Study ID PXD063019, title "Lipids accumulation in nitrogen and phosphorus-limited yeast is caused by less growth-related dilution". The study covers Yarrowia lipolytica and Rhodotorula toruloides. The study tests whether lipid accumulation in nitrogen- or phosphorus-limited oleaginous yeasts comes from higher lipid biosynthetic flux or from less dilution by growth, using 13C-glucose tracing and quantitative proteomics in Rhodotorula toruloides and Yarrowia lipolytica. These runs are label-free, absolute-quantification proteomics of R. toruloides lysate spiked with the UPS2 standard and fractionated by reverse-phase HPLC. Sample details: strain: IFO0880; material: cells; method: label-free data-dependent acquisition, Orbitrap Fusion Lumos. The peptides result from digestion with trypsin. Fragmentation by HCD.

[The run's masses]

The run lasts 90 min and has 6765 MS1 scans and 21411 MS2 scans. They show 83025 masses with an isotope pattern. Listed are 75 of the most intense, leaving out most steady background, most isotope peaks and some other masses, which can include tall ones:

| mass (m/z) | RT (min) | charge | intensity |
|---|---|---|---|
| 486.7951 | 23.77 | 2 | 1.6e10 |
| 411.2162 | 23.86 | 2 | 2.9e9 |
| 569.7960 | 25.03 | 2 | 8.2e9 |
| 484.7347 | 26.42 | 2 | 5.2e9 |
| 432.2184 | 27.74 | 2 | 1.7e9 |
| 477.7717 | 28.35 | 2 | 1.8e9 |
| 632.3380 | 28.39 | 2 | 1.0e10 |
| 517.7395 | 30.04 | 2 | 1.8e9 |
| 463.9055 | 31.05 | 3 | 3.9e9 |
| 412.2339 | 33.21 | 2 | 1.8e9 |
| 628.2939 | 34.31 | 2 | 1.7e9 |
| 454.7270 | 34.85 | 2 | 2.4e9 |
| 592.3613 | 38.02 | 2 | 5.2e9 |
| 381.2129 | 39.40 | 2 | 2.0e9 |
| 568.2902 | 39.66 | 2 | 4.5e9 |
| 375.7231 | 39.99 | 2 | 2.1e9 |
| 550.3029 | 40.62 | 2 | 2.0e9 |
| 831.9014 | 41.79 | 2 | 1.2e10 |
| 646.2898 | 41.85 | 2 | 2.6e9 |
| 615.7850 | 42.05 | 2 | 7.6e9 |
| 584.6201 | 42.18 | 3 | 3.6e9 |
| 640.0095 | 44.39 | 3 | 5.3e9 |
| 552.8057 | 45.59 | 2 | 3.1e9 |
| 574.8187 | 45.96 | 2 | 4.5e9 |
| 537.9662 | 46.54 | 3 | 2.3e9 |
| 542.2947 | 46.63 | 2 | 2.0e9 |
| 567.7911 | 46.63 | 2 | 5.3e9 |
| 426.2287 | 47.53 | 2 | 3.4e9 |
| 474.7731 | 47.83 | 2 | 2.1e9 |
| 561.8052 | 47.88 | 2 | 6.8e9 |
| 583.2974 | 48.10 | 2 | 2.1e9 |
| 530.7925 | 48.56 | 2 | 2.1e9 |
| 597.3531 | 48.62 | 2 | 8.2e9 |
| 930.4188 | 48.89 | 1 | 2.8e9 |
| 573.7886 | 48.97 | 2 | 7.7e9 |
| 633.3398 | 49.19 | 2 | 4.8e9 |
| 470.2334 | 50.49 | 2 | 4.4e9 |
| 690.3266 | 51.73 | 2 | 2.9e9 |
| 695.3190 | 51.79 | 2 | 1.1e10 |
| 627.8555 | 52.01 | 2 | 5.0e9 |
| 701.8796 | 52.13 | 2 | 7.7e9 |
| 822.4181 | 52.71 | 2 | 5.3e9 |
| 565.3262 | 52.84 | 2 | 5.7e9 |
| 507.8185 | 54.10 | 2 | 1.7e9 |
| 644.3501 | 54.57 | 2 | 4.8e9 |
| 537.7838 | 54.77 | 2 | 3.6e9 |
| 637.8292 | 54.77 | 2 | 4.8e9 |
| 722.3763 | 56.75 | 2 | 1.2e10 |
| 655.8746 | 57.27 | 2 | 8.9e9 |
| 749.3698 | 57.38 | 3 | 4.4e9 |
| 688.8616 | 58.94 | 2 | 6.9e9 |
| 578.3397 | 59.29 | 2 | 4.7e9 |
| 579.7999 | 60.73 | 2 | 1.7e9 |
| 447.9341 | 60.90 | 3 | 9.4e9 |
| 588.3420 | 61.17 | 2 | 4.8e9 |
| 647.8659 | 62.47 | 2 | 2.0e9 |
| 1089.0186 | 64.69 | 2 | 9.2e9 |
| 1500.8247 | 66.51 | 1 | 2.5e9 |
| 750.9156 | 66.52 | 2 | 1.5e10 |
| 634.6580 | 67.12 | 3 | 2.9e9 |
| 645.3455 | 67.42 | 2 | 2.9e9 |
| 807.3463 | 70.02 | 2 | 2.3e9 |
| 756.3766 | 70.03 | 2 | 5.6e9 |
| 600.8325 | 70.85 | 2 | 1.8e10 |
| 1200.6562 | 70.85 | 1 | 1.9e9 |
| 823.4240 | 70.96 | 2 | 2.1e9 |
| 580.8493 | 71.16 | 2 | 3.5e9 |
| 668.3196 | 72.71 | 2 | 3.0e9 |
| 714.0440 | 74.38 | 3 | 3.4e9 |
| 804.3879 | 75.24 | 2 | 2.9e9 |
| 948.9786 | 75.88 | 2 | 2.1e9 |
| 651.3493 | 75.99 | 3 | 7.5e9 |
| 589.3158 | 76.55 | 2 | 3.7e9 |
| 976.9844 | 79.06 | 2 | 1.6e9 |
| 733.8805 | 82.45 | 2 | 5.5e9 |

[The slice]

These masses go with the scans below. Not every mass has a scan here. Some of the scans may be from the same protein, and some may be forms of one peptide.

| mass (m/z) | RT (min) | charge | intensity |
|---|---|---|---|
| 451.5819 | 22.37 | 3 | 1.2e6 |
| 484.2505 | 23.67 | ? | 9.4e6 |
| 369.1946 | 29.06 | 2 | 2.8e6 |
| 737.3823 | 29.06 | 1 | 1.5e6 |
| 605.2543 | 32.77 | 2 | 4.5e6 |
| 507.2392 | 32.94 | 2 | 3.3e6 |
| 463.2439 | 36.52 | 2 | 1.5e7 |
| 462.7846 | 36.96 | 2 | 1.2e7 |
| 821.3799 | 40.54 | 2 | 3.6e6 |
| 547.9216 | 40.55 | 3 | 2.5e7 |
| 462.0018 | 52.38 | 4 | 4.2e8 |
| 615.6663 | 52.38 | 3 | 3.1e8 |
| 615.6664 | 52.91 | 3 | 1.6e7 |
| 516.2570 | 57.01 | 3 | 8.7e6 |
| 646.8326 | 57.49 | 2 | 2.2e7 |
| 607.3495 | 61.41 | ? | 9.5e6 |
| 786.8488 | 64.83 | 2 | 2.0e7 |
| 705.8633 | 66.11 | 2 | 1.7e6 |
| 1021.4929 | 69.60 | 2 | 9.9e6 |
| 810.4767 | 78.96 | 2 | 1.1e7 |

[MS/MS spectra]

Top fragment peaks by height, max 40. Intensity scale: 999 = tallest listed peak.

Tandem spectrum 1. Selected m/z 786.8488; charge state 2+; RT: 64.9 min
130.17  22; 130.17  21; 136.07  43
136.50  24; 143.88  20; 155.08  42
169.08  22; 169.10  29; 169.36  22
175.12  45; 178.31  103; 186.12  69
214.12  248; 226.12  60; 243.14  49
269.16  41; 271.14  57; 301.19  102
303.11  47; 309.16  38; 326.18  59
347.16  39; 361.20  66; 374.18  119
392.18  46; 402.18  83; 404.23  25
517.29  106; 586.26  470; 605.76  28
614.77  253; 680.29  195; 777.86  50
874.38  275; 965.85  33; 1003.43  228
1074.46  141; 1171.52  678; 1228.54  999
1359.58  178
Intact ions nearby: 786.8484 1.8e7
Match: GGVMGPAEC[Nethylmaleimide]EGVWR, near certain
From: Caffeine-induced death protein 2-domain containing protein (AAT19DRAFT_11760, A0A2S9ZWH2)
Assigned peaks: 155.08 (internal GP) | 169.10 (internal PA) | 175.12 (y1) | 186.12 (a3) | 214.12 (b3) | 226.12 (internal GPA) | 361.20 (y2) | 374.18 (a5) | 402.18 (b5) | 517.29 (y4) | 586.26 (y9(2+)) | 605.76 (y10-H2O(2+)) | 614.77 (y10(2+)) | 680.29 (y11(2+)) | 874.38 (y6) | 1003.43 (y7) | 1074.46 (y8) | 1171.52 (y9) | 1228.54 (y10) | 1359.58 (y11)

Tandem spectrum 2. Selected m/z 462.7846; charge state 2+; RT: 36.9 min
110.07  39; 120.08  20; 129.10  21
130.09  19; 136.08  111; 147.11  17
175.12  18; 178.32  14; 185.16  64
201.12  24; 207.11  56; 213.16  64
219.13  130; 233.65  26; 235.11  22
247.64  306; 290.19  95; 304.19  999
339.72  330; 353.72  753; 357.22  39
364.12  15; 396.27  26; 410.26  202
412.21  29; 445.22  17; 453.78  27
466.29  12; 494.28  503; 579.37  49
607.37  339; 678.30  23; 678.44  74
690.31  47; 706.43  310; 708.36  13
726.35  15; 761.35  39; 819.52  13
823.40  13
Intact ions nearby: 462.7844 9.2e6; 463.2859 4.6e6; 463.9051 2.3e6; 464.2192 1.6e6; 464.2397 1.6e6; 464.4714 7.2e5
Match: RTVHLVLS, very likely
From: BY PROTMAP: gi|472585965|gb|EMS23507.1| U3 small nucleolar RNA-associated protein 5 [Rhodosporidium toruloides NP11] gi|647395637|emb|CDR37218.1| RHTO0S02e12156g1_1 [Rhodosporidium toruloides] (FGENESH: predicted gene_5.162, A0A0K3CHR6)
Assigned peaks: 110.07 (Imm-H) | 185.16 (internal LV-CO) | 201.12 (y2-H2O) | 213.16 (internal LV) | 219.13 (y2) | 247.64 (b4(2+)) | 304.19 (b5(2+)) | 353.72 (b6(2+)) | 357.22 (b3) | 410.26 (b7(2+)) | 453.78 (parent-H2O(2+)) | 466.29 (a4) | 494.28 (b4) | 579.37 (a5) | 607.37 (b5) | 678.44 (a6) | 706.43 (b6) | 819.52 (b7)

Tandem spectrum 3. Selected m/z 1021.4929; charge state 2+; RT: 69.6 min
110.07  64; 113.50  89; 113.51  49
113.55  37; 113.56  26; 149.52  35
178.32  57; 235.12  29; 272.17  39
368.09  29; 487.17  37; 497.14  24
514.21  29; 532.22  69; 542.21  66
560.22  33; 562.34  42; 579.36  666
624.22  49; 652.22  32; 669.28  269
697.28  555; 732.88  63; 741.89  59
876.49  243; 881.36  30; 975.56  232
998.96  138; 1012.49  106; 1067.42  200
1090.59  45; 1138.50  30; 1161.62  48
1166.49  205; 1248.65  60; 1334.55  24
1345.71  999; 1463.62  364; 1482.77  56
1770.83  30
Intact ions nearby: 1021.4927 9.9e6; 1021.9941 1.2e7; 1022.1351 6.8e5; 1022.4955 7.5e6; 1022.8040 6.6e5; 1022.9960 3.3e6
Match: C[Nethylmaleimide]PSFHPSADVPAEPPLPR, near certain
From: Caffeine-induced death protein 2-domain containing protein (AAT19DRAFT_11760, A0A2S9ZWH2)
Assigned peaks: 110.07 (Imm-H) | 235.12 (internal HP) | 272.17 (y2) | 532.22 (a4) | 542.21 (b4-H2O) | 560.22 (b4) | 562.34 (y5-NH3) | 579.36 (y5) | 669.28 (a5) | 697.28 (b5) | 732.88 (y14-H2O(2+)) | 741.89 (y14(2+)) | 876.49 (y8) | 881.36 (b7) | 975.56 (y9) | 1012.49 (parent-H2O(2+)) | 1067.42 (b9) | 1090.59 (y10) | 1138.50 (a10) | 1161.62 (y11) | 1166.49 (b10) | 1248.65 (y12) | 1345.71 (y13) | 1463.62 (b13) | 1482.77 (y14)

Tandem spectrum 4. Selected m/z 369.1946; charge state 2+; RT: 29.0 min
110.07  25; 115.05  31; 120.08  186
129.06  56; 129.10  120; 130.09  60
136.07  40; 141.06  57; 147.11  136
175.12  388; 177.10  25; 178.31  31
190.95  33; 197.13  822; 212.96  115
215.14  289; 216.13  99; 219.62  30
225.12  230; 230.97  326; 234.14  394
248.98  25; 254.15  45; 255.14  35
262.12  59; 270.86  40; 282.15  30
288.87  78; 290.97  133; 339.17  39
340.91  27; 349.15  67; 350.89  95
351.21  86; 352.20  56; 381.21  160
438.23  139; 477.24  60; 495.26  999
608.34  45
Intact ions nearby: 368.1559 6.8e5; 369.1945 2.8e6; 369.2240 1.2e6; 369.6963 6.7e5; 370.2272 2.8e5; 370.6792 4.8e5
Match: ELGGFSK, near certain
From: BY PROTMAP: gi|647394773|emb|CDR36007.1| RHTO0S01e12134g1_1 [Rhodosporidium toruloides] (FGENESH: predicted gene_2.362, A0A0K3C9M3)
Assigned peaks: 115.05 (internal GG) | 120.08 (Imm-F) | 129.10 (y1-H2O) | 130.09 (y1-NH3) | 147.11 (y1) | 215.14 (a2) | 216.13 (y2-H2O) | 219.62 (y4(2+)) | 225.12 (b2-H2O) | 234.14 (y2) | 262.12 (internal GGF) | 282.15 (b3-H2O) | 339.17 (b4-H2O) | 349.15 (internal GGFS) | 381.21 (y3) | 438.23 (y4) | 477.24 (y5-H2O) | 495.26 (y5) | 608.34 (y6)

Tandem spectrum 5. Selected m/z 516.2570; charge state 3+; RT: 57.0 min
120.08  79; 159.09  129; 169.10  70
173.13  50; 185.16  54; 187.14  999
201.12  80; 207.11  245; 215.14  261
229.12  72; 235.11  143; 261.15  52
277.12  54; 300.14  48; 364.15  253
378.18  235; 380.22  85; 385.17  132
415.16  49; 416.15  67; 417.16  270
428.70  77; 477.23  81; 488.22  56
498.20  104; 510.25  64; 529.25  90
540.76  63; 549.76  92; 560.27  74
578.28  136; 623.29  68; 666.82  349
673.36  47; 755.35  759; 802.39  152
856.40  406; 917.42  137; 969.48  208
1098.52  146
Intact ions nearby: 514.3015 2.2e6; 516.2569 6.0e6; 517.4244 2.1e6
Match: TLSFEITPEMHNK, near certain
From: Nonribosomal peptide synthetase 4 (FGENESH: predicted gene_4.84, A0A0K3CCY9)
Assigned peaks: 120.08 (Imm-F) | 173.13 (internal LS-CO) | 187.14 (a2) | 201.12 (internal LS) | 207.11 (internal SF-CO) | 215.14 (b2) | 235.11 (internal SF) | 261.15 (y2) | 277.12 (internal FE) | 364.15 (internal SFE) | 378.18 (y6(2+)) | 428.70 (y7(2+)) | 477.23 (internal LSFE) | 510.25 (parent-H2O(3+)) | 529.25 (y4) | 540.76 (y9-H2O(2+)) | 549.76 (y9(2+)) | 560.27 (b5-H2O) | 578.28 (b5) | 623.29 (y10(2+)) | 666.82 (y11(2+)) | 673.36 (b6-H2O) | 755.35 (y6) | 856.40 (y7) | 969.48 (y8) | 1098.52 (y9)

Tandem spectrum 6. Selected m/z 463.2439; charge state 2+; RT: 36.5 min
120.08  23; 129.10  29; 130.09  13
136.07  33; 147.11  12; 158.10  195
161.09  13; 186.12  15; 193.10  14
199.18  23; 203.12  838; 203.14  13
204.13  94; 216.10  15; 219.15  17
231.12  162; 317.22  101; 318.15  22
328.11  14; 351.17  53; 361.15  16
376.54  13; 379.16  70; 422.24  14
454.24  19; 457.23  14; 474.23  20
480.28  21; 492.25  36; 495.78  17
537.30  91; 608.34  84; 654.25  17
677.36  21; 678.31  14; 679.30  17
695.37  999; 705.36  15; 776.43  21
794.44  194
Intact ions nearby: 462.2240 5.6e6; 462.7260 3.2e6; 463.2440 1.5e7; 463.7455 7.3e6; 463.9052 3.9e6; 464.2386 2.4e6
Match: MVSAGYLGK, near certain
From: BY PROTMAP: gi|647398626|emb|CDR42699.1| RHTO0S07e03092g1_1 [Rhodosporidium toruloides] (FGENESH: predicted gene_7.73, A0A0K3CGW7)
Assigned peaks: 129.10 (y1-H2O) | 130.09 (y1-NH3) | 136.07 (Imm-Y) | 147.11 (y1) | 186.12 (y2-H2O) | 203.12 (a2) | 204.13 (y2) | 216.10 (internal SAG) | 231.12 (b2) | 317.22 (y3) | 318.15 (b3) | 379.16 (internal SAGY) | 454.24 (parent-H2O(2+)) | 480.28 (y4) | 537.30 (y5) | 608.34 (y6) | 677.36 (y7-H2O) | 695.37 (y7) | 776.43 (y8-H2O) | 794.44 (y8)

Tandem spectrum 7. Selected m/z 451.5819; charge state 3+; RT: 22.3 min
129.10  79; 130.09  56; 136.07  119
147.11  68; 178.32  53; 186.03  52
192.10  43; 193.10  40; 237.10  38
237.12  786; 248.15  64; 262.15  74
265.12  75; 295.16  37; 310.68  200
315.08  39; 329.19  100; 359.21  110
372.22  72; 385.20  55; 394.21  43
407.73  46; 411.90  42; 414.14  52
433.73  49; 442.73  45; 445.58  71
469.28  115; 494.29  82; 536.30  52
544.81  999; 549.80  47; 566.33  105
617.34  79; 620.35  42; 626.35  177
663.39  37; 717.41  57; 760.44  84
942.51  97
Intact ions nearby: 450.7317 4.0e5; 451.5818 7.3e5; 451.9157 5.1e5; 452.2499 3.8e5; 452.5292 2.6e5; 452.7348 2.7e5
Match: TYTARPPPPPQK, near certain
From: BY PROTMAP: gi|647398626|emb|CDR42699.1| RHTO0S07e03092g1_1 [Rhodosporidium toruloides] (FGENESH: predicted gene_7.73, A0A0K3CGW7)
Assigned peaks: 129.10 (y1-H2O) | 130.09 (y1-NH3) | 136.07 (Imm-Y) | 147.11 (y1) | 237.12 (a2) | 265.12 (b2) | 329.19 (internal TAR) | 372.22 (y3) | 385.20 (b7-H2O(2+)) | 394.21 (b7(2+)) | 433.73 (b8-H2O(2+)) | 442.73 (b8(2+)) | 445.58 (parent-H2O(3+)) | 469.28 (y4) | 494.29 (y9(2+)) | 536.30 (y10-NH3(2+)) | 544.81 (y10(2+)) | 566.33 (y5) | 617.34 (y11-H2O(2+)) | 626.35 (y11(2+)) | 663.39 (y6) | 760.44 (y7)

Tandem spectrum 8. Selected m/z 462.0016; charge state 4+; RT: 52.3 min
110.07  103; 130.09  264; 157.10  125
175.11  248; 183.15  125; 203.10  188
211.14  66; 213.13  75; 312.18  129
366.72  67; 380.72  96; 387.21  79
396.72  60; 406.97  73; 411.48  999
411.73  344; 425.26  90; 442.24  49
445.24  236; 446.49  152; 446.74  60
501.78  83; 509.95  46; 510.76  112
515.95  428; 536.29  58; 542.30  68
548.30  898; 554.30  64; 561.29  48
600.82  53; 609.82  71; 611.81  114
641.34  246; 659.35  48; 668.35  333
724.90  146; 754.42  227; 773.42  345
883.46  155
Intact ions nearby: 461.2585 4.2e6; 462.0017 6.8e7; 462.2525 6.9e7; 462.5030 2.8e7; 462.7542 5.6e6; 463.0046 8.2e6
Match: TTPPILTTHELSEIHR, near certain
From: argininosuccinate lyase (FGENESH: predicted gene_17.56, A0A0K3CRK9)
Assigned peaks: 110.07 (Imm-H) | 175.11 (a2) | 183.15 (internal PI-CO) | 203.10 (b2) | 211.14 (internal PI) | 213.13 (y3(2+)) | 312.18 (y2) | 387.21 (y13(4+)) | 411.48 (y14(4+)) | 411.73 (y14(4+) isotope) | 425.26 (y3) | 442.24 (y7(2+)) | 510.76 (y8(2+)) | 515.95 (y13(3+)) | 536.29 (y4-H2O) | 548.30 (y14(3+)) | 554.30 (y4) | 561.29 (y9(2+)) | 611.81 (y10(2+)) | 641.34 (y5) | 659.35 (y11-H2O(2+)) | 668.35 (y11(2+)) | 724.90 (y12(2+)) | 754.42 (y6) | 773.42 (y13(2+)) | 883.46 (y7)

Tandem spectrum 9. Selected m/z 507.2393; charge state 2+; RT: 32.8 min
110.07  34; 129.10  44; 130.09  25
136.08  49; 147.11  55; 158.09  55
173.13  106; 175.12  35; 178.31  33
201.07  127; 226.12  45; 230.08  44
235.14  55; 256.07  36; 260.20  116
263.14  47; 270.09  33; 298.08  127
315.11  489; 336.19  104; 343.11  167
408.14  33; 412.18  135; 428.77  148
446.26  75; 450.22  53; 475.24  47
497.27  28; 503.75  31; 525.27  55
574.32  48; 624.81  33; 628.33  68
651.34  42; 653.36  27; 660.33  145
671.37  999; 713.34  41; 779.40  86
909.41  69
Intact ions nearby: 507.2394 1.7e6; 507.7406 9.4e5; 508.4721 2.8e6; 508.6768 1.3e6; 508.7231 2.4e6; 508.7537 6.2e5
Match: SM[Oxidation]QFESLR, toss-up
From: Proteophosphoglycan ppg4 (FGENESH: predicted gene_10.33, A0A0K3CLM4), if the peptide is right
Assigned peaks: 158.09 (y1-NH3) | 175.12 (y1) | 475.24 (parent-CH4SO(2+)) | 651.34 (y5) | 779.40 (y6) | 909.41 (y7-NH3)

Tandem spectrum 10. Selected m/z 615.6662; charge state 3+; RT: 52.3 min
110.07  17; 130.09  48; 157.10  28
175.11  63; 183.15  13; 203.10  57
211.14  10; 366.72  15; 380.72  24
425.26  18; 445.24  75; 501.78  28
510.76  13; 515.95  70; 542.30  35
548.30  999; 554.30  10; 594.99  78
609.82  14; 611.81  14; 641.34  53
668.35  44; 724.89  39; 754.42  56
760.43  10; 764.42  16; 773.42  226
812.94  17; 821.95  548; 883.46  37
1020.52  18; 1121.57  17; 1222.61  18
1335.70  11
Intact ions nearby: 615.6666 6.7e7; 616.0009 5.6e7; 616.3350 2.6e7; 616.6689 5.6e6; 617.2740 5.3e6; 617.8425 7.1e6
Same neutral mass as scan 8, in a different charge state and at about the same time. Shared peaks include that scan's y7, y8(2+), y10(2+), y11(2+), y12(2+), y13(2+), y13(3+) and y14(3+).
Match: TTPPILTTHELSEIHR, near certain
From: argininosuccinate lyase (FGENESH: predicted gene_17.56, A0A0K3CRK9)
Assigned peaks: 110.07 (Imm-H) | 175.11 (a2) | 183.15 (internal PI-CO) | 203.10 (b2) | 211.14 (internal PI) | 425.26 (y3) | 510.76 (y8(2+)) | 515.95 (y13(3+)) | 548.30 (y14(3+)) | 554.30 (y4) | 611.81 (y10(2+)) | 641.34 (y5) | 668.35 (y11(2+)) | 724.89 (y12(2+)) | 754.42 (y6) | 764.42 (y13-H2O(2+)) | 773.42 (y13(2+)) | 812.94 (y14-H2O(2+)) | 821.95 (y14(2+)) | 883.46 (y7) | 1020.52 (y8) | 1121.57 (y9) | 1222.61 (y10) | 1335.70 (y11)

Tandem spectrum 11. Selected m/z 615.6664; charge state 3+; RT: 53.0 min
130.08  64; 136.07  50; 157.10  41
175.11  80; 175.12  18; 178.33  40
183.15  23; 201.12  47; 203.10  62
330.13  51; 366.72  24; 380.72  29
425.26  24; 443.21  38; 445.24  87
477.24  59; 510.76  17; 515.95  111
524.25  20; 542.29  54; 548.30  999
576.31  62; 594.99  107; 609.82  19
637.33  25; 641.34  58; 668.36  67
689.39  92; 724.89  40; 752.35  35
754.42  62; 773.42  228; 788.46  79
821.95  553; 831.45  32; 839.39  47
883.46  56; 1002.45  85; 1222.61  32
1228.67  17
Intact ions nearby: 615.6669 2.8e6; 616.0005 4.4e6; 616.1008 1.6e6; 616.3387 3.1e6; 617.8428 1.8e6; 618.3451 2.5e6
Same neutral mass as scan 8, in a different charge state. The peaks in common include that scan's y6, y7, y8(2+), y11(2+), y12(2+), y13(2+), y13(3+) and y14(3+).
Match: TTPPILTTHELSEIHR, near certain
From: argininosuccinate lyase (FGENESH: predicted gene_17.56, A0A0K3CRK9)
Assigned peaks: 175.11 (a2) | 175.12 (y1) | 203.10 (b2) | 425.26 (y3) | 510.76 (y8(2+)) | 515.95 (y13(3+)) | 548.30 (y14(3+)) | 641.34 (y5) | 668.36 (y11(2+)) | 724.89 (y12(2+)) | 754.42 (y6) | 773.42 (y13(2+)) | 821.95 (y14(2+)) | 883.46 (y7) | 1222.61 (y10)

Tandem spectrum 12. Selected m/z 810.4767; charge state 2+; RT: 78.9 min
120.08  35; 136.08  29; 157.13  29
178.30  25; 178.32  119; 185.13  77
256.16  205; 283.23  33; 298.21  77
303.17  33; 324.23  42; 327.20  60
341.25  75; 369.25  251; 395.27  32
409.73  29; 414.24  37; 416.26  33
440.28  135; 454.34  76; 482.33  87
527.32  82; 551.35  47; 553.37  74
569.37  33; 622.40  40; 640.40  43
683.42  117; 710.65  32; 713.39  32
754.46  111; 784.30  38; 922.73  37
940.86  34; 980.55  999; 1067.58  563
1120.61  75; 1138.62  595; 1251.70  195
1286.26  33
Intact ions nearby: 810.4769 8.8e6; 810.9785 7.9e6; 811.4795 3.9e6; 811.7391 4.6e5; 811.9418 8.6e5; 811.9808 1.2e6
Match: ALALLASPEAPGIIAGR, near certain
From: BY PROTMAP: gi|647394641|emb|CDR35874.1| RHTO0S01e09142g1_1 [Rhodosporidium toruloides] (FGENESH: predicted gene_2.476, A0A0K3CE41)
Assigned peaks: 157.13 (a2) | 185.13 (b2) | 256.16 (b3) | 298.21 (internal LAL) | 303.17 (y3) | 341.25 (a4) | 369.25 (b4) | 416.26 (y4) | 454.34 (a5) | 482.33 (b5) | 553.37 (b6) | 640.40 (b7) | 683.42 (y7) | 754.46 (y8) | 980.55 (y10) | 1067.58 (y11) | 1120.61 (y12-H2O) | 1138.62 (y12) | 1251.70 (y13)

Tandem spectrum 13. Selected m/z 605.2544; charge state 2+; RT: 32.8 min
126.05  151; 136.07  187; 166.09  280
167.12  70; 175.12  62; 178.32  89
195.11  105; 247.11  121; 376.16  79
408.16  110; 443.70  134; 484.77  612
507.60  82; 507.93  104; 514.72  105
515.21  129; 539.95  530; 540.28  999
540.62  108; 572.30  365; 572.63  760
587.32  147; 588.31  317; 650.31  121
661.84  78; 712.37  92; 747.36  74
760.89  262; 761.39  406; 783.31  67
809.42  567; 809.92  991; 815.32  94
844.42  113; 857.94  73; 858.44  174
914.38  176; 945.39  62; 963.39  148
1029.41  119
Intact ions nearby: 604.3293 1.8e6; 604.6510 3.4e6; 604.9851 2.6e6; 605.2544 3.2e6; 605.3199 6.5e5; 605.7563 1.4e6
Match: VM[Oxidation]EMGHNVNY, likely
From: BY PROTMAP: gi|647394773|emb|CDR36007.1| RHTO0S01e12134g1_1 [Rhodosporidium toruloides] (FGENESH: predicted gene_2.362, A0A0K3C9M3), if the peptide is right
Assigned peaks: 136.07 (Imm-Y) | 247.11 (b2) | 376.16 (b3) | 408.16 (b7(2+)) | 514.72 (b9(2+)) | 815.32 (b7) | 914.38 (b8) | 945.39 (y8-H2O) | 963.39 (y8)

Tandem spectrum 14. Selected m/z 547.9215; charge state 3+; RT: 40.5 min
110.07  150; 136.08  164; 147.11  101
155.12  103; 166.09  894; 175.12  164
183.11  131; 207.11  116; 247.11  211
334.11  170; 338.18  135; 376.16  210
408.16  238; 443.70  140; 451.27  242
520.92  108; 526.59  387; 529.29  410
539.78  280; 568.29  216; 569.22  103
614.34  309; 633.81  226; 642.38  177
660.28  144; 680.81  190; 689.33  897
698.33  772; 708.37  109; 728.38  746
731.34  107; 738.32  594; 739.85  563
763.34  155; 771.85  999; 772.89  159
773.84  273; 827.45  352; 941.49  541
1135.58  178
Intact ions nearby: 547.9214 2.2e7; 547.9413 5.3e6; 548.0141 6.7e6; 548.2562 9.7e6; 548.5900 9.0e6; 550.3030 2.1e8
Match: VM[Oxidation]EMGHNVNYLYR, near certain
From: BY PROTMAP: gi|647394773|emb|CDR36007.1| RHTO0S01e12134g1_1 [Rhodosporidium toruloides] (FGENESH: predicted gene_2.362, A0A0K3C9M3)
Assigned peaks: 110.07 (Imm-H) | 136.08 (Imm-Y) | 175.12 (y1) | 183.11 (b2-CH4SO) | 247.11 (b2) | 338.18 (y2) | 376.16 (b3) | 408.16 (b7(2+)) | 451.27 (y3) | 526.59 (parent-CH4SO(3+)) | 539.78 (y8(2+)) | 568.29 (y9(2+)) | 614.34 (y4) | 633.81 (y10(2+)) | 689.33 (y11-H2O(2+)) | 698.33 (y11(2+)) | 728.38 (y5) | 739.85 (y12-CH4SO(2+)) | 763.34 (y12-NH3(2+)) | 771.85 (y12(2+)) | 827.45 (y6) | 941.49 (y7) | 1135.58 (y9)

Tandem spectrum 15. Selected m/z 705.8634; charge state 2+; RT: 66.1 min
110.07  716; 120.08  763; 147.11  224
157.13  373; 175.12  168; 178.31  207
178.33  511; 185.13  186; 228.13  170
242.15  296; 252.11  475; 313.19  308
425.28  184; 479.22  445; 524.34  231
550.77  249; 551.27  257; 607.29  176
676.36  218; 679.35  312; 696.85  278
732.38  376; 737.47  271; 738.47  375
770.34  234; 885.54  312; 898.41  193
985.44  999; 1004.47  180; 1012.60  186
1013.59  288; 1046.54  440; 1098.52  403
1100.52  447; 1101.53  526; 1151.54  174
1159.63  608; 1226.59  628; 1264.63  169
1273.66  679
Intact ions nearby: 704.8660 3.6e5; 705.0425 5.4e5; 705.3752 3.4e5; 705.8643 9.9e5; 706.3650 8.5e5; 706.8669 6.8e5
Match: HNLSLNPC[Nethylmaleimide]FIK, near certain
From: BY PROTMAP: gi|647394641|emb|CDR35874.1| RHTO0S01e09142g1_1 [Rhodosporidium toruloides] (FGENESH: predicted gene_2.476, A0A0K3CE41)
Assigned peaks: 110.07 (Imm-H) | 120.08 (Imm-F) | 147.11 (y1) | 252.11 (b2) | 679.35 (b6) | 696.85 (parent-H2O(2+)) | 732.38 (y5) | 1004.47 (b8) | 1046.54 (y8) | 1151.54 (b9) | 1159.63 (y9) | 1264.63 (b10) | 1273.66 (y10)

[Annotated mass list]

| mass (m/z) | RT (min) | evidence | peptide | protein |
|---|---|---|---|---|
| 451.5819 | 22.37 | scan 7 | TYTARPPPPPQK | BY PROTMAP: gi|647398626|emb|CDR42699.1| RHTO0S07e03092g1_1 [Rhodosporidium toruloides] (A0A0K3CGW7) |
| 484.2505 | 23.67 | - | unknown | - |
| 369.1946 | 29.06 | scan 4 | ELGGFSK | BY PROTMAP: gi|647394773|emb|CDR36007.1| RHTO0S01e12134g1_1 [Rhodosporidium toruloides] (A0A0K3C9M3) |
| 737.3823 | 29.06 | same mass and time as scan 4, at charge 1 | ELGGFSK | BY PROTMAP: gi|647394773|emb|CDR36007.1| RHTO0S01e12134g1_1 [Rhodosporidium toruloides] (A0A0K3C9M3) |
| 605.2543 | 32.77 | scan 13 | VM[Oxidation]EMGHNVNY (uncertain) | BY PROTMAP: gi|647394773|emb|CDR36007.1| RHTO0S01e12134g1_1 [Rhodosporidium toruloides] (A0A0K3C9M3), if the peptide is right |
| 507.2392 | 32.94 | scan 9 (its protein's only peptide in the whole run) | SM[Oxidation]QFESLR (uncertain) | Proteophosphoglycan ppg4 (A0A0K3CLM4), if the peptide is right (rests on one peptide) |
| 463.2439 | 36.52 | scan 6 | MVSAGYLGK | BY PROTMAP: gi|647398626|emb|CDR42699.1| RHTO0S07e03092g1_1 [Rhodosporidium toruloides] (A0A0K3CGW7) |
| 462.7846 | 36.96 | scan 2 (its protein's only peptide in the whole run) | RTVHLVLS | BY PROTMAP: gi|472585965|gb|EMS23507.1| U3 small nucleolar RNA-associated protein 5 [Rhodosporidium toruloides NP11] gi|647395637|emb|CDR37218.1| RHTO0S02e12156g1_1 [Rhodosporidium toruloides] (A0A0K3CHR6) (rests on one peptide) |
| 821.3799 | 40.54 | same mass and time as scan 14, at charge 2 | VM[Oxidation]EMGHNVNYLYR | BY PROTMAP: gi|647394773|emb|CDR36007.1| RHTO0S01e12134g1_1 [Rhodosporidium toruloides] (A0A0K3C9M3) |
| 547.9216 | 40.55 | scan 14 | VM[Oxidation]EMGHNVNYLYR | BY PROTMAP: gi|647394773|emb|CDR36007.1| RHTO0S01e12134g1_1 [Rhodosporidium toruloides] (A0A0K3C9M3) |
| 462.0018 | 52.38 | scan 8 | TTPPILTTHELSEIHR | argininosuccinate lyase (A0A0K3CRK9) |
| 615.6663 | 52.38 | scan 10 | TTPPILTTHELSEIHR | argininosuccinate lyase (A0A0K3CRK9) |
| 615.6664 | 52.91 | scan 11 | TTPPILTTHELSEIHR | argininosuccinate lyase (A0A0K3CRK9) |
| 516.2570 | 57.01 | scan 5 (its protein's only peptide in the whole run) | TLSFEITPEMHNK | Nonribosomal peptide synthetase 4 (A0A0K3CCY9) (rests on one peptide) |
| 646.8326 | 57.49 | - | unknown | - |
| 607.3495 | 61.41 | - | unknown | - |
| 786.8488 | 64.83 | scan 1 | GGVMGPAEC[Nethylmaleimide]EGVWR | Caffeine-induced death protein 2-domain containing protein (A0A2S9ZWH2) |
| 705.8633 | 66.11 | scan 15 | HNLSLNPC[Nethylmaleimide]FIK | BY PROTMAP: gi|647394641|emb|CDR35874.1| RHTO0S01e09142g1_1 [Rhodosporidium toruloides] (A0A0K3CE41) |
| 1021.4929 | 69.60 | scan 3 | C[Nethylmaleimide]PSFHPSADVPAEPPLPR | Caffeine-induced death protein 2-domain containing protein (A0A2S9ZWH2) |
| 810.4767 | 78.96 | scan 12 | ALALLASPEAPGIIAGR | BY PROTMAP: gi|647394641|emb|CDR35874.1| RHTO0S01e09142g1_1 [Rhodosporidium toruloides] (A0A0K3CE41) |

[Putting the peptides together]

- Scans 1 and 3: 2 peptides of Caffeine-induced death protein 2-domain containing protein (AAT19DRAFT_11760, A0A2S9ZWH2). These scans cover residues 81-94 and 179-196 of its 222 residues.
- Scans 4 and 14: 2 peptides of BY PROTMAP: gi|647394773|emb|CDR36007.1| RHTO0S01e12134g1_1 [Rhodosporidium toruloides] (FGENESH: predicted gene_2.362, A0A0K3C9M3). These scans cover residues 188-194 and 482-494 of its 607 residues. Scan 13 may belong here too.
- Scans 6 and 7: 2 peptides of BY PROTMAP: gi|647398626|emb|CDR42699.1| RHTO0S07e03092g1_1 [Rhodosporidium toruloides] (FGENESH: predicted gene_7.73, A0A0K3CGW7). These scans cover residues 313-321 and 329-340 of its 378 residues.
- Scans 12 and 15: 2 peptides of BY PROTMAP: gi|647394641|emb|CDR35874.1| RHTO0S01e09142g1_1 [Rhodosporidium toruloides] (FGENESH: predicted gene_2.476, A0A0K3CE41). These scans cover residues 712-722 and 1015-1031 of its 1259 residues.